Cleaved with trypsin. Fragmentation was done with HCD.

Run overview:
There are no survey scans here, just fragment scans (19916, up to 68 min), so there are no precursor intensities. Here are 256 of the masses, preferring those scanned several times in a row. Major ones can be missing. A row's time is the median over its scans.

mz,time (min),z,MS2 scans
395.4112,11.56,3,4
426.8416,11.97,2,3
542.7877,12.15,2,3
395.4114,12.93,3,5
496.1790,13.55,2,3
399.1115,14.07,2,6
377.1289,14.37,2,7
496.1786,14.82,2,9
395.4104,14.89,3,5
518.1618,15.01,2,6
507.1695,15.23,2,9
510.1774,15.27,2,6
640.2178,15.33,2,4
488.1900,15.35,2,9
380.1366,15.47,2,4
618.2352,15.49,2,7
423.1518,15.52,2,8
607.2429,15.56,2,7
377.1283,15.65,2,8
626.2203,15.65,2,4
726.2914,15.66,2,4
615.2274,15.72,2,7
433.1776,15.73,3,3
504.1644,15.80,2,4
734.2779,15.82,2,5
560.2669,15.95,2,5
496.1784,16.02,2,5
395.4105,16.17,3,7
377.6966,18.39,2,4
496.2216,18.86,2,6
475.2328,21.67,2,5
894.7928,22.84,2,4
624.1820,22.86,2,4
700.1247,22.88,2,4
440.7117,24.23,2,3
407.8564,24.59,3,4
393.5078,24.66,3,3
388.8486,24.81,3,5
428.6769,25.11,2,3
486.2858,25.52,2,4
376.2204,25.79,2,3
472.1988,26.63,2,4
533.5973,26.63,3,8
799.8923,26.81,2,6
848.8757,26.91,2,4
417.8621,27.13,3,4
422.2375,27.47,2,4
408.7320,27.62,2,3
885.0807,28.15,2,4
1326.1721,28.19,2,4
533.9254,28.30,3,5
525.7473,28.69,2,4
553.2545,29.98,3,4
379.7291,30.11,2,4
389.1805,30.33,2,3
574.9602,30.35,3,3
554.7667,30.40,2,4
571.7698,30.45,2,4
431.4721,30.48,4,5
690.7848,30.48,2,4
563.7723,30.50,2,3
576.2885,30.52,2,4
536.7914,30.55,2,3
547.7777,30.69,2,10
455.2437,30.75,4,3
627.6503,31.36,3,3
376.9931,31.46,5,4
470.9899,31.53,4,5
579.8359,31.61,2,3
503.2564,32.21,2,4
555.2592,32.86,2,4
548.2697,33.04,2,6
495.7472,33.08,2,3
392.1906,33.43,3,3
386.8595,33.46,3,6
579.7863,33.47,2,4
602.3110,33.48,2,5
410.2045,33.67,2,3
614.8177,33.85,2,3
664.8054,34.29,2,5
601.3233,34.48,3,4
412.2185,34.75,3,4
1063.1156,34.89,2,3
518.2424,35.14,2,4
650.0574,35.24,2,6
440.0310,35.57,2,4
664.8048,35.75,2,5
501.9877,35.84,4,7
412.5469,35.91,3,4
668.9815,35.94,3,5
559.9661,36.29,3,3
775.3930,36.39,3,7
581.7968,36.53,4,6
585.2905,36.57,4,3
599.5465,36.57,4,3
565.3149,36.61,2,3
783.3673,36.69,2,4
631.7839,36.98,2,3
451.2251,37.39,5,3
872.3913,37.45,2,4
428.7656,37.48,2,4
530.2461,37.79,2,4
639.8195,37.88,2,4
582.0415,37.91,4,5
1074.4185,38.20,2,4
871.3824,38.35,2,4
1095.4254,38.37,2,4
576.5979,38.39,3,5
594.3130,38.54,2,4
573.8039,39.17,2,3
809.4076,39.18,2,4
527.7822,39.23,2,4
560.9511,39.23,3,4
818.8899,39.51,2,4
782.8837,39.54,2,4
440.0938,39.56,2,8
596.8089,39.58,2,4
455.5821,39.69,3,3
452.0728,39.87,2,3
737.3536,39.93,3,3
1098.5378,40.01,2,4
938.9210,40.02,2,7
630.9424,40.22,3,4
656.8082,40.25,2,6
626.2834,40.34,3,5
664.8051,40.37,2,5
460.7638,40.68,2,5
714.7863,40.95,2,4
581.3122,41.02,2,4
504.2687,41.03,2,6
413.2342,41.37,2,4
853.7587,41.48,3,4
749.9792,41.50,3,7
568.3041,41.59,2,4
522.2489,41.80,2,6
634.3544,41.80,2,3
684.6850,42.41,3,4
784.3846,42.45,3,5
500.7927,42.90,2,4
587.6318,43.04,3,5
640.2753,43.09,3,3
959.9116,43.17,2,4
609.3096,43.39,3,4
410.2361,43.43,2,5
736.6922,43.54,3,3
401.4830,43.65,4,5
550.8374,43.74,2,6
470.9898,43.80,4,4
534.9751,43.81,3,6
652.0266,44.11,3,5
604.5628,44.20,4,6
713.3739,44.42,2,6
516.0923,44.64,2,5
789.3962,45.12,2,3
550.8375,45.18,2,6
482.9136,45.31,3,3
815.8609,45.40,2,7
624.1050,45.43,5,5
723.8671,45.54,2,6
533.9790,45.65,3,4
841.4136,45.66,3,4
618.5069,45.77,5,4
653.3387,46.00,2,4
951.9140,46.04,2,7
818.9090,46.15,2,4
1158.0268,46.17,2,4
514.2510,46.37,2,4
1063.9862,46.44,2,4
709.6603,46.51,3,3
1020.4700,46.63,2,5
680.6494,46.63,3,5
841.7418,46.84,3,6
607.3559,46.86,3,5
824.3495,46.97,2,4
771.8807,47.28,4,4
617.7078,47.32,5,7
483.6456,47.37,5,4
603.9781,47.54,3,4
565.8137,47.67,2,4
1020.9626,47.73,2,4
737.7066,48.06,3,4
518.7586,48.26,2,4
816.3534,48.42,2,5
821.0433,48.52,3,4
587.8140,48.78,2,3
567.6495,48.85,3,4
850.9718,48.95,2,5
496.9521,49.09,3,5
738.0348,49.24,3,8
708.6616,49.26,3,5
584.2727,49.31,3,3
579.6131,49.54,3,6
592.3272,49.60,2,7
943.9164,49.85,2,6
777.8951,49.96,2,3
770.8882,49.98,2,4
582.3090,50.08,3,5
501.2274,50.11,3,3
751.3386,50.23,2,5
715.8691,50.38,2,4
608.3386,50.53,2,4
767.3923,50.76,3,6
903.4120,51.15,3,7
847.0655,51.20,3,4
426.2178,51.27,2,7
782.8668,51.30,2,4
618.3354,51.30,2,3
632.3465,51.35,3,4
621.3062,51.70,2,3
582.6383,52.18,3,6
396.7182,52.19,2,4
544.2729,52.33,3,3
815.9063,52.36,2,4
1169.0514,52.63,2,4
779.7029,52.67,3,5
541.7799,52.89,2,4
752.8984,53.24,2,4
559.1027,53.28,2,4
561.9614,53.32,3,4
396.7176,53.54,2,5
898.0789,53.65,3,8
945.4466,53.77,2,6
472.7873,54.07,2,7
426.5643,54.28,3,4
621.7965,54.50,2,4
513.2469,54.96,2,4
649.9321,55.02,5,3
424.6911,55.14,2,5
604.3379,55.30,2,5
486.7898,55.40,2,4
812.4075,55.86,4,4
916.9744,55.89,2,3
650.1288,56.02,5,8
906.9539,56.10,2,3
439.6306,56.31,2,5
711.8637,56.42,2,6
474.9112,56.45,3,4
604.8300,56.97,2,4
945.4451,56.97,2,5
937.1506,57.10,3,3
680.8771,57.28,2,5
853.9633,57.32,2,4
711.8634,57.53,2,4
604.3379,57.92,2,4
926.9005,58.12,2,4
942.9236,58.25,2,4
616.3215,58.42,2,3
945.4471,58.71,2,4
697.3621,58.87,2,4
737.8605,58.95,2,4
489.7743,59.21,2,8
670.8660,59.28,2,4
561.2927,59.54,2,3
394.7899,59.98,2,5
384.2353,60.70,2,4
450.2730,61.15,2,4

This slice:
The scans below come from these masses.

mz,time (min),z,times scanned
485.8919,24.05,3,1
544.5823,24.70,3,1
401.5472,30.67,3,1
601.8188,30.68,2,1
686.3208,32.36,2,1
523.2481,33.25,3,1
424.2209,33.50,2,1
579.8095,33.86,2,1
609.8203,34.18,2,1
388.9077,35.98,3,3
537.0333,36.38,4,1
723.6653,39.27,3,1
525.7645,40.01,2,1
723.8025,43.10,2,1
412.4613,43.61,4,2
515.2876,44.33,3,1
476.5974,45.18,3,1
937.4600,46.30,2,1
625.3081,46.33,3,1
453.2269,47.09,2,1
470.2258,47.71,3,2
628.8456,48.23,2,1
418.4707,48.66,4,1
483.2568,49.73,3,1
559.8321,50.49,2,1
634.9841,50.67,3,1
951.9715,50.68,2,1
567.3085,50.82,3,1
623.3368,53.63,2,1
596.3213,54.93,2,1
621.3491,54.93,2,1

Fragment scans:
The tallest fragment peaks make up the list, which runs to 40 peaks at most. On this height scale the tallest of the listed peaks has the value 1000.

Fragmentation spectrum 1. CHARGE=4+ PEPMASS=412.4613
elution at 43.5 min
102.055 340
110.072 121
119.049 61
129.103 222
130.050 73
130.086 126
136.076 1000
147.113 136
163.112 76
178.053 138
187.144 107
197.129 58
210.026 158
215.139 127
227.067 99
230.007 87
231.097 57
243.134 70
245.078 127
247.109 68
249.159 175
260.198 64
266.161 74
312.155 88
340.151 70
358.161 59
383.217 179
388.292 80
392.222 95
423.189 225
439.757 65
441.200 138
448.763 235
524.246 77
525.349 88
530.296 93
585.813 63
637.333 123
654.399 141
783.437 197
Peak labels: y1 +K at 147.11 | y2 +I at 260.20 | y3 +K at 388.29 | y4 +H at 525.35 | y5 +E at 654.40 | y6 +E at 783.44 | y6^2 at 392.22 | y7^2 +L at 448.76 | y8^2 +Y at 530.30 | b2 +ED at 245.08 | b3 +L at 358.16 | y1-H2O at 129.10 | y1-NH3 at 130.09 | y6-H2O^2 at 383.22 | y7-H2O^2 at 439.76 | y9-H2O^2 at 585.81 | b2-H2O at 227.07 | b3-H2O at 340.15 | b4-H2O at 441.20 | a1 at 102.06 | int(LT-CO) at 187.14 | int(LT-H2O) at 197.13 | int(LT) at 215.14 | int(TE) at 231.10 | int(LE) at 243.13 | int(HK) at 266.16 | int(EEHK) at 524.25 | imm H at 110.07 | imm Y at 136.08
Match: EDLTEYLEEHKIK [high, 99%]

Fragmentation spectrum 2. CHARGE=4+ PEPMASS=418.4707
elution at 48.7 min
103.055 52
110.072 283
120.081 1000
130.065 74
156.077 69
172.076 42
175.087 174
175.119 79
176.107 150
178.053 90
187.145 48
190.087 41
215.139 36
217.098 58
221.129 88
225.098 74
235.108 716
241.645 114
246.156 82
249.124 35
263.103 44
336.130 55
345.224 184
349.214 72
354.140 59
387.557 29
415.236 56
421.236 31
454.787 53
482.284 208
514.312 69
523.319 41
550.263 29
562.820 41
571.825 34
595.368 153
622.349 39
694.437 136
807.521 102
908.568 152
Peak labels: y1 +R at 175.12 | y2 +A at 246.16 | y3 +V at 345.22 | y4 +H at 482.28 | y4^2 at 241.65 | y5 +L at 595.37 | y6 +V at 694.44 | y7 +L at 807.52 | y8 +T at 908.57 | y8^2 at 454.79 | y9^2 +H at 523.32 | y9^3 at 349.21 | y10^3 +N(deam) at 387.56 | y11^3 +T at 421.24 | b2 +DF at 263.10 | y9-H2O^2 at 514.31 | y10-H2O^2 at 571.83 | y11-H2O^2 at 622.35 | a2 at 235.11 | int(TL-CO) at 187.15 | int(TL) at 215.14 | int(FT-CO) at 221.13 | int(FT) at 249.12 | int(TN(deam)H-H2O) at 336.13 | int(TN(deam)H) at 354.14 | imm H at 110.07 | imm F at 120.08
Match: DFFTN(deam)HTLVLHVAR [fairly high, 90%]

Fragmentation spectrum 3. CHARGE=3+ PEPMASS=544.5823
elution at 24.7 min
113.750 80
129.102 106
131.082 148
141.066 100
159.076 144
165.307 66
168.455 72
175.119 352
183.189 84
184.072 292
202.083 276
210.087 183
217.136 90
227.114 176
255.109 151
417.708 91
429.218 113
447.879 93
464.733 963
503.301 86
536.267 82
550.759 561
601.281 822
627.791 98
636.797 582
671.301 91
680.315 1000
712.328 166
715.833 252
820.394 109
Peak labels: y1 +R at 175.12 | y8^2 at 429.22 | y9^2 +A at 464.73 | y11^2 +GD at 550.76 | y12^2 +T at 601.28 | y13^2 +A at 636.80 | y14^2 +S at 680.32 | y15^2 +A at 715.83 | b3 +GGS at 202.08 | y6-NH3 at 712.33 | y13-H2O^2 at 627.79 | y14-H2O^2 at 671.30 | b3-H2O at 184.07 | b4-H2O at 255.11 | int(SA-CO) at 131.08 | int(SA-H2O) at 141.07 | int(SA) at 159.08
Match: GGSASATGDAGAPADRDR [fairly high, 90%]

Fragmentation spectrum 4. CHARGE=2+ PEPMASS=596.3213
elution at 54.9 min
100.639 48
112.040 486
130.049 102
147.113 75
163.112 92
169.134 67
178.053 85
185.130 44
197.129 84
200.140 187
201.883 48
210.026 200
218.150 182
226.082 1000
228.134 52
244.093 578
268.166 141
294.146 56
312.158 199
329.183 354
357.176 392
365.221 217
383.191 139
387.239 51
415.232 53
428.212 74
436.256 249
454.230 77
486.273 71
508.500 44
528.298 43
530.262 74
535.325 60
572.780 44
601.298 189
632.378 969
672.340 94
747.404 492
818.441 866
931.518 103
Peak labels: nothing assigned
Match: not identified

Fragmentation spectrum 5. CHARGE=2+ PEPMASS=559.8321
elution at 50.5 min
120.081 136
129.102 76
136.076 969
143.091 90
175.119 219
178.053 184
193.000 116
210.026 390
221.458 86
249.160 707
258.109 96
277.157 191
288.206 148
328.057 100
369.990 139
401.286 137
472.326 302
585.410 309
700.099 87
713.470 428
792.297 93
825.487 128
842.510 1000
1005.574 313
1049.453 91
Peak labels: y1 +R at 175.12 | y2 +L at 288.21 | y3 +I at 401.29 | y4 +A at 472.33 | y5 +L at 585.41 | y6 +Q at 713.47 | y7 +E at 842.51 | y8 +Y at 1005.57 | b2 +LY at 277.16 | y7-NH3 at 825.49 | a2 at 249.16 | int(EQ) at 258.11 | imm Y at 136.08
Match: LYEQLAILR [high, 99%]

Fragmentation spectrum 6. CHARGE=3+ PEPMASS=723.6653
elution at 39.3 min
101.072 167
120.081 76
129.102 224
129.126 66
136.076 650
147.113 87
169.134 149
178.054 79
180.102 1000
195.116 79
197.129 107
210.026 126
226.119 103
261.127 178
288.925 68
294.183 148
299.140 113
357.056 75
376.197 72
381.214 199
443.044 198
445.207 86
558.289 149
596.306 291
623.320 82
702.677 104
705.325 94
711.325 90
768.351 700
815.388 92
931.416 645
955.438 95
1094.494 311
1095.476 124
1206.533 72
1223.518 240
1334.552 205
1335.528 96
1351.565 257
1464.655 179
Peak labels: y1 +K at 147.11 | y2 +F at 294.18 | y3 +S at 381.21 | y5 +SQ at 596.31 | y6 +D at 711.33 | y7 +G at 768.35 | y8 +Y at 931.42 | y9 +Y at 1094.49 | y10 +E at 1223.52 | y11 +Q at 1351.57 | y12 +I at 1464.66 | b2 +IM(ox) at 261.13 | b6 at 705.33 | y1-H2O at 129.10 | y11-NH3 at 1334.55 | b2-CH4SO at 197.13 | int(SDNK) at 445.21 | imm Q at 101.07 | imm F at 120.08 | imm Y at 136.08
Match: IM(ox)SDNKIQEYYGDSQSFK [high, 99%]

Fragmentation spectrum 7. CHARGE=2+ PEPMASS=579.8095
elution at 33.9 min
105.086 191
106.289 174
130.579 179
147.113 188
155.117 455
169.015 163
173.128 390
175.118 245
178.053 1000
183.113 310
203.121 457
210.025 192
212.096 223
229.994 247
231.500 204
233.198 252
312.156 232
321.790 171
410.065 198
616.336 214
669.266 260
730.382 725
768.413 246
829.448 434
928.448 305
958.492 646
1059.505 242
Peak labels: y1 +R at 175.12 | y5 at 616.34 | y6 +N at 730.38 | y7 +V at 829.45 | y8 +E at 958.49 | b2-H2O at 183.11 | b3-H2O at 312.16 | a2 at 173.13
Match: VTEVNQLAER [high, 98%]

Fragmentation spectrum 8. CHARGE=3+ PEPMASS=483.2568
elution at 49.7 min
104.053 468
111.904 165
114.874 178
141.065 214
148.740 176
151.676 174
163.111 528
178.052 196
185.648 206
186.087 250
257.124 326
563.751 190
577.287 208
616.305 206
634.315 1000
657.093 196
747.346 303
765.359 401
Peak labels: y5 at 577.29 | y6 +G at 634.32 | y7 +M at 765.36 | b2 +AN at 186.09 | b3 +A at 257.12 | y6-H2O at 616.31 | y7-H2O at 747.35 | imm M at 104.05
Match: ANALVTIMGTEATR [fairly high, 90%]

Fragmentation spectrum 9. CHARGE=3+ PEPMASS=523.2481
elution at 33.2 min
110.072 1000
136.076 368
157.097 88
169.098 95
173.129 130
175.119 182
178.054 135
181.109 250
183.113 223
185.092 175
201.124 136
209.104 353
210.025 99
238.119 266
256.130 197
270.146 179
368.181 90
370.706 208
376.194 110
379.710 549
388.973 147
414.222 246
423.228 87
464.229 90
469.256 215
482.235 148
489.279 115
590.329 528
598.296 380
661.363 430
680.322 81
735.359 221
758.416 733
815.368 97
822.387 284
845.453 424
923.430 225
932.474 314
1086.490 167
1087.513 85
Peak labels: y1 +R at 175.12 | y3 +FF at 469.26 | y4 +E at 598.30 | y5 +H at 735.36 | y5^2 at 368.18 | y6 +S at 822.39 | y7 +T at 923.43 | y8 +Y at 1086.49 | y11^2 +TTA at 680.32 | b2 +HA at 209.10 | b5 +TTA at 482.24 | b5-H2O at 464.23 | b8-H2O at 815.37 | a2 at 181.11 | imm H at 110.07 | imm Y at 136.08
Match: HATTAYTSHEFFR [high, 99%]

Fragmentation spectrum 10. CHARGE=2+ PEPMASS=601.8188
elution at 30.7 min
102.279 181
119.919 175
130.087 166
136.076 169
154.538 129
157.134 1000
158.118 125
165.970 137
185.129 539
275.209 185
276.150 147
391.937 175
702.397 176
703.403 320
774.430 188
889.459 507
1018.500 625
Peak labels: y2 +KK at 275.21 | y6 at 703.40 | y7 +A at 774.43 | y8 +D at 889.46 | y9 +E at 1018.50 | b2 +AL at 185.13 | y1-NH3 at 130.09 | a2 at 157.13
Match: ALEDAVEAEKK [high, 99%]

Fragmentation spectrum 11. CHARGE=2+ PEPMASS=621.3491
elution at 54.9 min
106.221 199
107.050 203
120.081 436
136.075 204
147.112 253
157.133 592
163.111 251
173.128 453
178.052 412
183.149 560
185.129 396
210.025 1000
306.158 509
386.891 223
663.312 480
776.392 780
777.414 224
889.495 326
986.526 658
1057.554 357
Peak labels: y2 +MR at 306.16 | y5 +LED at 663.31 | y6 +L at 776.39 | y7 +I at 889.50 | y8 +P at 986.53 | y9 +A at 1057.55 | b2 +AI at 185.13 | a2 at 157.13
Match: AIAPILLEDMR [high, 99%]

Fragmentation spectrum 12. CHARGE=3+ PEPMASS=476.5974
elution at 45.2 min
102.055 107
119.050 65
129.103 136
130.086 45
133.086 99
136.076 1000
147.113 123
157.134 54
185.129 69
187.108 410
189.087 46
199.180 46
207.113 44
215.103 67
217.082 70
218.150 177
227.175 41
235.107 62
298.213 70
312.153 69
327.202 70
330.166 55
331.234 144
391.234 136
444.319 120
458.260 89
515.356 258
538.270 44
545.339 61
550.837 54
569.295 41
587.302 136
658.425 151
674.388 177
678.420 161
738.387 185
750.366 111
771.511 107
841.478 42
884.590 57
Peak labels: y1 +K at 147.11 | y2 +A at 218.15 | y3 +L at 331.23 | y4 +L at 444.32 | y5 +A at 515.36 | y6 +Y at 678.42 | y7 +Y at 841.48 | b4 at 458.26 | b5 +E at 587.30 | b6 +Y at 750.37 | y1-H2O at 129.10 | y1-NH3 at 130.09 | b5-H2O at 569.30 | int(AL-CO) at 157.13 | int(AL) at 185.13 | int(SE-CO) at 189.09 | int(LL-CO) at 199.18 | int(YA-CO) at 207.11 | int(SE) at 217.08 | int(LL) at 227.18 | int(YA) at 235.11 | int(ALL) at 298.21 | int(SEI-H2O) at 312.15 | int(SEI) at 330.17 | imm E at 102.06 | imm Y at 136.08
Match: KSEIEYYALLAK [high, 99%]

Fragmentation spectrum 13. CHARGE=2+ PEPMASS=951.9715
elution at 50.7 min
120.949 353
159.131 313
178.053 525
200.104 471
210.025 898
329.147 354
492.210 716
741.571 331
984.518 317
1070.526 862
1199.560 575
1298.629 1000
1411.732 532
Peak labels: y10 at 1070.53 | y11 +E at 1199.56 | y12 +V at 1298.63 | y13 +I at 1411.73 | b3 +AGA at 200.10 | b4 +E at 329.15 | b5 +Y at 492.21
Match: AGAEYIVESTGVFTTTEK [fairly high, 90%]

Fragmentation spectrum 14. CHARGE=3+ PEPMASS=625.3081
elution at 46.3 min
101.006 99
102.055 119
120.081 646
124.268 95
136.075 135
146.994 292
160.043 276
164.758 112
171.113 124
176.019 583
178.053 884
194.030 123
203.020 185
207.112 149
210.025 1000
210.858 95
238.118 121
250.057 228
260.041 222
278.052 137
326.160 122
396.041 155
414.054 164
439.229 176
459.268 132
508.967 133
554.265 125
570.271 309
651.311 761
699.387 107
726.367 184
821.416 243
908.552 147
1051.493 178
Peak labels: y3 +YTR at 439.23 | y4 +D at 554.27 | y5 +P at 651.31 | y5^2 at 326.16 | y7 +GL at 821.42 | y9 +TE at 1051.49 | b6 at 570.27 | b8 +VG at 726.37 | imm E at 102.06 | imm Y at 136.08
Match: C(cam)PAVAAVGPTEGLPDYTR [fairly high, 90%]

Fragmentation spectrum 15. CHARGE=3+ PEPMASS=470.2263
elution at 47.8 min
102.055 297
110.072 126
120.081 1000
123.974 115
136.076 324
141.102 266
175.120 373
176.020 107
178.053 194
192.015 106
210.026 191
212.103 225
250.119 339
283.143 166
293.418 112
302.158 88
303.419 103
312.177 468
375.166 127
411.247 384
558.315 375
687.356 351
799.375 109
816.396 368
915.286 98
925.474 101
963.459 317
Peak labels: y1 +R at 175.12 | y2 +H at 312.18 | y3 +V at 411.25 | y4 +F at 558.32 | y5 +E at 687.36 | y6 +E at 816.40 | y7 +F at 963.46 | b3 +APN at 283.14 | y6-NH3 at 799.38 | a2 at 141.10 | int(PN) at 212.10 | int(PNY) at 375.17 | imm E at 102.06 | imm H at 110.07 | imm F at 120.08 | imm Y at 136.08
Match: APNYFEEFVHR [high, 99%]

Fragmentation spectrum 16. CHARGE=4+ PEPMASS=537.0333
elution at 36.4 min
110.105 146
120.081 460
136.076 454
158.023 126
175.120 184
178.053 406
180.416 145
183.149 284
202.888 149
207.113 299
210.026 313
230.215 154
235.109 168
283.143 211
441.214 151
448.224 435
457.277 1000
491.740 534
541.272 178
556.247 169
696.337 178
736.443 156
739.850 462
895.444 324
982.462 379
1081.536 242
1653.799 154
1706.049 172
Peak labels: y1 +R at 175.12 | y3 +EH at 441.21 | y4 +D at 556.25 | y7 +PNK at 895.44 | y7^2 at 448.22 | y8 +S at 982.46 | y8^2 at 491.74 | y9 +V at 1081.54 | y9^2 at 541.27 | y11^2 +FY at 696.34 | y12^2 +S at 739.85 | b5 at 457.28 | b8-H2O at 736.44 | int(SF-CO) at 207.11 | int(SF) at 235.11 | imm F at 120.08 | imm Y at 136.08
Match: KATGVPISFYVSPNKDEHR [high, 99%]

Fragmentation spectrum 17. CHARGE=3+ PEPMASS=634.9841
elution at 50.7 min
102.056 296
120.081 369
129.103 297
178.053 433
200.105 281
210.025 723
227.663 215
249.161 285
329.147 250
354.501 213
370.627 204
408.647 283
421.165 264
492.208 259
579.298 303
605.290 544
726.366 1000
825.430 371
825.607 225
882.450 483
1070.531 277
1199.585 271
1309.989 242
The same neutral mass as scan 13, in a different charge state and at about the same time. The peaks in common include that scan's b3, b4, b5, y10 and y11.
Peak labels: y5 at 579.30 | y6 +F at 726.37 | y7 +V at 825.43 | y8 +G at 882.45 | y10 +ST at 1070.53 | y11 +E at 1199.59 | b3 +AGA at 200.11 | b4 +E at 329.15 | b5 +Y at 492.21 | b6 +I at 605.29 | y1-H2O at 129.10 | imm E at 102.06 | imm F at 120.08
Match: AGAEYIVESTGVFTTTEK [high, 99%]

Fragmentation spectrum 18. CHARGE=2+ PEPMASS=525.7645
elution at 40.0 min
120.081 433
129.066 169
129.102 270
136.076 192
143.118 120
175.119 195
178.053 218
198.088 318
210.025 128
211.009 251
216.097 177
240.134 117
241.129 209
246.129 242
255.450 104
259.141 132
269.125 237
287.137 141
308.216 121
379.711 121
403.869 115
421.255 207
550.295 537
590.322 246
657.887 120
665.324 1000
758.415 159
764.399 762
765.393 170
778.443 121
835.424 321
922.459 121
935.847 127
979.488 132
Peak labels: y1 +R at 175.12 | y3 +FV at 421.26 | y4 +E at 550.30 | y5 +D at 665.32 | y6 +V at 764.40 | y7 +A at 835.42 | y8 +S at 922.46 | y9 +G at 979.49 | b2 +AG at 129.07 | b3 +S at 216.10 | b4 +A at 287.14 | b3-H2O at 198.09 | b4-H2O at 269.13 | a4 at 259.14 | imm F at 120.08
Match: AGSAVDEFVR [high, 99%]

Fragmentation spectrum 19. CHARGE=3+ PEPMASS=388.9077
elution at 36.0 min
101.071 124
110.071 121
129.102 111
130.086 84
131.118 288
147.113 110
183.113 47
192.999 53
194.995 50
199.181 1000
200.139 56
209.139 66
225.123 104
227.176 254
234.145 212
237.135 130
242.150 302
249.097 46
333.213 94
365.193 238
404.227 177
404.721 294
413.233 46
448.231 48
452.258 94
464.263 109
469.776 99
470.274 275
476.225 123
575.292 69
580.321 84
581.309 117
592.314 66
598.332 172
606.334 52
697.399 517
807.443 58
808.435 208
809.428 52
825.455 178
Peak labels: y1 +K at 147.11 | y2 +S at 234.15 | y3 +V at 333.21 | y4 +H at 470.27 | y5 +Q at 598.33 | y6 +V at 697.40 | y7 +Q at 825.46 | y7^2 at 413.23 | y8^2 +L at 469.78 | b2 +LL at 227.18 | y1-H2O at 129.10 | y1-NH3 at 130.09 | y4-H2O at 452.26 | y5-H2O at 580.32 | y5-NH3 at 581.31 | y7-H2O at 807.44 | y7-NH3 at 808.44 | y7-H2O^2 at 404.23 | y7-NH3^2 at 404.72 | a2 at 199.18 | int(HV-CO) at 209.14 | int(HV) at 237.14 | int(LQ) at 242.15 | int(VQH) at 365.19 | int(VQHV) at 464.26 | imm Q at 101.07 | imm H at 110.07
Match: LLLQVQHVSK [medium, 75%] or LILQVQHVSK [very low, 25%]
Mass alone cannot separate the I and L versions.

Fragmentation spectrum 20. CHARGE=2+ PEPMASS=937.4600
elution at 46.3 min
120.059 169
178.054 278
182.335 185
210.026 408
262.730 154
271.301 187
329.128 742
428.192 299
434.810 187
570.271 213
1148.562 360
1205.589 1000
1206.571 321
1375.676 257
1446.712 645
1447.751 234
Peak labels: y10 at 1148.56 | y11 +G at 1205.59 | y13 +AV at 1375.68 | y14 +A at 1446.71 | b3 +C(cam)PA at 329.13 | b4 +V at 428.19 | b6 +AA at 570.27
Match: C(cam)PAVAAVGPTEGLPDYTR [fairly high, 90%]

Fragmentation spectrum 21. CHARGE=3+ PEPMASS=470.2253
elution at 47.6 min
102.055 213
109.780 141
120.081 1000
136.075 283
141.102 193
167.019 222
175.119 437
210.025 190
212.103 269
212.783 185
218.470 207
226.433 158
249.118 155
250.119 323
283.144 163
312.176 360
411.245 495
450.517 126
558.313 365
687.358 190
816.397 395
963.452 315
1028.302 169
The same precursor as scan 15 and at about the same time. Recurring here: that scan's b3, y1, y2, y3, y4, y5 and y6.
Peak labels: y1 +R at 175.12 | y2 +H at 312.18 | y3 +V at 411.25 | y4 +F at 558.31 | y5 +E at 687.36 | y6 +E at 816.40 | b3 +APN at 283.14 | a2 at 141.10 | int(PN) at 212.10 | imm E at 102.06 | imm F at 120.08 | imm Y at 136.08
Match: APNYFEEFVHR [high, 99%]

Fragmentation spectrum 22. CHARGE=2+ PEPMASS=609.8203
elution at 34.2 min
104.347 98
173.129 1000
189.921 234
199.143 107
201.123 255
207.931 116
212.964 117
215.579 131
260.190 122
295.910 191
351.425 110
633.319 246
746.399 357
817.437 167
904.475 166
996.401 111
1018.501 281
Peak labels: y7 at 633.32 | y8 +L at 746.40 | y9 +A at 817.44 | y10 +S at 904.48 | y11 +N at 1018.50 | b2 +TV at 201.12 | a2 at 173.13
Match: TVNSALSDAAAAK [fairly high, 90%]

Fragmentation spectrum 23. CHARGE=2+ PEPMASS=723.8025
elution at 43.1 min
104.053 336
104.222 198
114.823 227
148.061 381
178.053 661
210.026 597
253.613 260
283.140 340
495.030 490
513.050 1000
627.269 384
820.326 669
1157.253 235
Peak labels: y1 +E at 148.06 | y8 at 820.33 | b7 at 627.27 | int(PGQ) at 283.14 | imm M at 104.05
Match: GGNEPATPGQMAGME [low, 60%] or another sequence or form [low, 40%]

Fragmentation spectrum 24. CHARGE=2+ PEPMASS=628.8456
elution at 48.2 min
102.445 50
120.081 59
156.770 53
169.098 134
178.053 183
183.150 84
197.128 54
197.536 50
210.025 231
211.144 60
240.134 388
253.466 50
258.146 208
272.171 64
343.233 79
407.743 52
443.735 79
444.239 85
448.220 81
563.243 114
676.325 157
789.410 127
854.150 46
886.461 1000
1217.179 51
Peak labels: y4 at 448.22 | y5 +D at 563.24 | y6 +I at 676.33 | y7 +L at 789.41 | y8 +P at 886.46 | y8^2 at 443.74 | b3 +VSA at 258.15 | b2-H2O at 169.10 | b3-H2O at 240.13 | int(LP-CO) at 183.15 | int(LP) at 211.14 | y8^2 isotope at 444.24
Match: VSALPLIDSEGR [high, 99%]

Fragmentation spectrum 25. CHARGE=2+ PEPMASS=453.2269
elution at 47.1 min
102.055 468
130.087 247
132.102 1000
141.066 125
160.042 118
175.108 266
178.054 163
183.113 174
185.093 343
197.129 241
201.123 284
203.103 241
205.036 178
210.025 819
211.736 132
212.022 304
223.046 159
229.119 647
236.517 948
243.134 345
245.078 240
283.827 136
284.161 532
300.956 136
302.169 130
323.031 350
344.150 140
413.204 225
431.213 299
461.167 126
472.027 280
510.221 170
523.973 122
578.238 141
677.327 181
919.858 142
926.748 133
Peak labels: y1 +I at 132.10 | b2 +TT at 203.10 | b3 +V at 302.17 | b4 +E at 431.21 | y2-H2O at 243.13 | b2-H2O at 185.09 | b3-H2O at 284.16 | b4-H2O at 413.20 | a2 at 175.11 | imm E at 102.06
Match: TTVEVDEI [medium, 70%] or another sequence or form [very low, 30%]

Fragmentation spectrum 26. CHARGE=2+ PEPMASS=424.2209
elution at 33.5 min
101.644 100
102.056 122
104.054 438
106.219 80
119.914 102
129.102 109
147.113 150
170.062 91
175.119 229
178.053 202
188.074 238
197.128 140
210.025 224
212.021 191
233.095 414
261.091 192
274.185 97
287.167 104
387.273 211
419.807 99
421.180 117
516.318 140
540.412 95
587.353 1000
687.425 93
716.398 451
Peak labels: y1 +R at 175.12 | y2 +V at 274.19 | y3 +I at 387.27 | y4 +E at 516.32 | y5 +A at 587.35 | y6 +E at 716.40 | b2 +ME at 261.09 | a2 at 233.10 | imm E at 102.06 | imm M at 104.05
Match: MEAEIVR [high, 98%]

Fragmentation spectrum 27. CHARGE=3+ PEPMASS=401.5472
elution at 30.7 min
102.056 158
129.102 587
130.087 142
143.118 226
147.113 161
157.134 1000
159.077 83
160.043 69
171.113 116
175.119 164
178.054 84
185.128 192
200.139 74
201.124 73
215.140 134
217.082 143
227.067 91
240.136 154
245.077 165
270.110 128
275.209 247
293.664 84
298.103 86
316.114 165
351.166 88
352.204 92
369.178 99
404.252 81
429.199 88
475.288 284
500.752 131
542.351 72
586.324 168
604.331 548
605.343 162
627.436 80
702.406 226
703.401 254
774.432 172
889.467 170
The same neutral mass as scan 10, in a different charge state and at about the same time. The peaks in common include that scan's b2, y2, y6, y7 and y8.
Peak labels: y1 +K at 147.11 | y2 +K at 275.21 | y3 +E at 404.25 | y4 +A at 475.29 | y5 +E at 604.33 | y6 +V at 703.40 | y6^2 at 352.20 | y7 +A at 774.43 | y8 +D at 889.47 | b2 +AL at 185.13 | b4 +ED at 429.20 | y1-H2O at 129.10 | y1-NH3 at 130.09 | y5-H2O at 586.32 | y5-H2O^2 at 293.66 | y9-H2O^2 at 500.75 | a2 at 157.13 | int(AV-CO) at 143.12 | int(AV) at 171.11 | int(ED-CO) at 217.08 | int(ED-H2O) at 227.07 | int(ED) at 245.08 | int(EDA-H2O) at 298.10 | int(EDA) at 316.11 | imm E at 102.06
Match: ALEDAVEAEKK [high, 99%]

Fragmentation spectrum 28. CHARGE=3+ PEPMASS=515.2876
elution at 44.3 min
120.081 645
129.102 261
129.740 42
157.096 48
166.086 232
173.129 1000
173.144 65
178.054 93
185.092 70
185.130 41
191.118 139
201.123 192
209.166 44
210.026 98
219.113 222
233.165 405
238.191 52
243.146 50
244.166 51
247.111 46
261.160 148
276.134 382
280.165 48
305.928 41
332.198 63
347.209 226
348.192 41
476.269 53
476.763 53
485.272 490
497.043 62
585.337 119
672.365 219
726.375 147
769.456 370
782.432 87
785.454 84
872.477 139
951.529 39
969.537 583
Peak labels: y2 +PK at 244.17 | y7 at 785.45 | y9 +PS at 969.54 | y9^2 at 485.27 | b2 +SL at 201.12 | b3 +F at 348.19 | b7 at 672.37 | y1-H2O at 129.10 | y9-H2O at 951.53 | y9-H2O^2 at 476.27 | y9-NH3^2 at 476.76 | a2 at 173.13 | int(GV) at 157.10 | int(PS) at 185.09 | int(FA-CO) at 191.12 | int(FA) at 219.11 | int(LF-CO) at 233.17 | int(NK) at 243.15 | int(LF) at 261.16 | int(FAG) at 276.13 | int(LFA) at 332.20 | imm F at 120.08
Match: SLFAGVPSLGENKPK [high, 99%]

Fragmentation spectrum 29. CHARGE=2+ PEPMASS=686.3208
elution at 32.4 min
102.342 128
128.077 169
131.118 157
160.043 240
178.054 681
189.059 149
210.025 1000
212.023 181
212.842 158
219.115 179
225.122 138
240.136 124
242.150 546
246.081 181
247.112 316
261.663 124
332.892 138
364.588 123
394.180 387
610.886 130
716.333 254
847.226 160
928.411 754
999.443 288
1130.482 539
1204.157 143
Peak labels: y7 at 716.33 | y9 +PD at 928.41 | y10 +A at 999.44 | y11 +M at 1130.48 | b2 +IQ at 242.15 | b2-NH3 at 225.12
Match: IQMAPDSGGQPDR [fairly high, 90%]

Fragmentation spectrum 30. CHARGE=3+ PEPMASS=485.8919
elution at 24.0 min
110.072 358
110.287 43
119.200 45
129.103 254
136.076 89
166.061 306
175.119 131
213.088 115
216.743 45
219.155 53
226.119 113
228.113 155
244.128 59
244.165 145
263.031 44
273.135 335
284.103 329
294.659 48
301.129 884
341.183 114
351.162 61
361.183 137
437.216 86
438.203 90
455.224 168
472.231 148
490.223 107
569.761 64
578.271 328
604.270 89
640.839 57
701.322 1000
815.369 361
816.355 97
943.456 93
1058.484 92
Peak labels: y1 +R at 175.12 | y3 +GE at 361.18 | y4 +E at 490.22 | y5 +N at 604.27 | y6 +P at 701.32 | y6^2 at 351.16 | y7 +N at 815.37 | y8 +K at 943.46 | y8^2 at 472.23 | y9 +D at 1058.48 | y10^2 +P at 578.27 | b2 +YH at 301.13 | y10-NH3^2 at 569.76 | a2 at 273.14 | int(PD) at 213.09 | int(DK) at 244.13 | int(PDK) at 341.18 | int(PDKN) at 455.22 | imm H at 110.07 | imm Y at 136.08
Match: YHPDKNPNEGER [high, 99%]

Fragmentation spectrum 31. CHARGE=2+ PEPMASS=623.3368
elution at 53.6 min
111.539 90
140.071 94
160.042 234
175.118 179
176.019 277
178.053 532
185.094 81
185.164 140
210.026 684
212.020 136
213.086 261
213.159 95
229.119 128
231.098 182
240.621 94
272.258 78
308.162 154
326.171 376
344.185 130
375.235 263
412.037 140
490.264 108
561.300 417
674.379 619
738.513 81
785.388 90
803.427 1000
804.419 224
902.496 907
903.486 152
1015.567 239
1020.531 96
Peak labels: y1 +R at 175.12 | y3 +SI at 375.24 | y4 +D at 490.26 | y5 +A at 561.30 | y6 +I at 674.38 | y7 +E at 803.43 | y8 +V at 902.50 | y9 +I at 1015.57 | b2 +ET at 231.10 | b3 +I at 344.19 | b2-H2O at 213.09 | b3-H2O at 326.17 | int(IV-CO) at 185.16 | int(IV) at 213.16 | int(VE) at 229.12
Match: ETIVEIADSIR [high, 99%]

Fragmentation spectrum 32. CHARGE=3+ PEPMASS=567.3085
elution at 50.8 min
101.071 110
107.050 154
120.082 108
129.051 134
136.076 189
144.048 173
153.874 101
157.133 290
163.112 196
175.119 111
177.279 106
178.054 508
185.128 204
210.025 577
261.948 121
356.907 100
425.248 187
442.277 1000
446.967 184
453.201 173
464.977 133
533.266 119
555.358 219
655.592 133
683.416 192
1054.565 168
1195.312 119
Peak labels: y1 +R at 175.12 | y4 +PGL at 442.28 | y5 +I at 555.36 | y6 +Q at 683.42 | y9 +DQQ at 1054.57 | b2 +AL at 185.13 | b5 +ANY at 533.27 | y4-NH3 at 425.25 | a2 at 157.13 | imm Q at 101.07 | imm Y at 136.08
Match: ALANYIDQQQIPGLR [high, 99%]

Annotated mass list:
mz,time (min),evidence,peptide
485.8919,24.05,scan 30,YHPDKNPNEGER
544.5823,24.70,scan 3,GGSASATGDAGAPADRDR
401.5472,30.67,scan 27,ALEDAVEAEKK
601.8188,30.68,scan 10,ALEDAVEAEKK
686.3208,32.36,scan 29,IQMAPDSGGQPDR
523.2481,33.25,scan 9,HATTAYTSHEFFR
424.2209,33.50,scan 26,MEAEIVR
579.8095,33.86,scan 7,VTEVNQLAER
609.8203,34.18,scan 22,TVNSALSDAAAAK
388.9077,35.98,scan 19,LLLQVQHVSK (I or L uncertain)
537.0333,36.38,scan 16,KATGVPISFYVSPNKDEHR
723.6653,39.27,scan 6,IM(ox)SDNKIQEYYGDSQSFK
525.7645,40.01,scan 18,AGSAVDEFVR
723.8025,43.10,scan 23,GGNEPATPGQMAGME (uncertain)
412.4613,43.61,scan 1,EDLTEYLEEHKIK
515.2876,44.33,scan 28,SLFAGVPSLGENKPK
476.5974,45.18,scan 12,KSEIEYYALLAK
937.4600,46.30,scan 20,C(cam)PAVAAVGPTEGLPDYTR
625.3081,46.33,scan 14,C(cam)PAVAAVGPTEGLPDYTR
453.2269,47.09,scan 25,TTVEVDEI (uncertain)
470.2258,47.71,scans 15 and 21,APNYFEEFVHR
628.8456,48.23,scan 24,VSALPLIDSEGR
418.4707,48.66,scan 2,DFFTN(deam)HTLVLHVAR
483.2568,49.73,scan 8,ANALVTIMGTEATR
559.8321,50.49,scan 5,LYEQLAILR
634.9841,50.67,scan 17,AGAEYIVESTGVFTTTEK
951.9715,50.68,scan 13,AGAEYIVESTGVFTTTEK
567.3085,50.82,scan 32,ALANYIDQQQIPGLR
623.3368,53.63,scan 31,ETIVEIADSIR
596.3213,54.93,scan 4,unknown
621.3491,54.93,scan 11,AIAPILLEDMR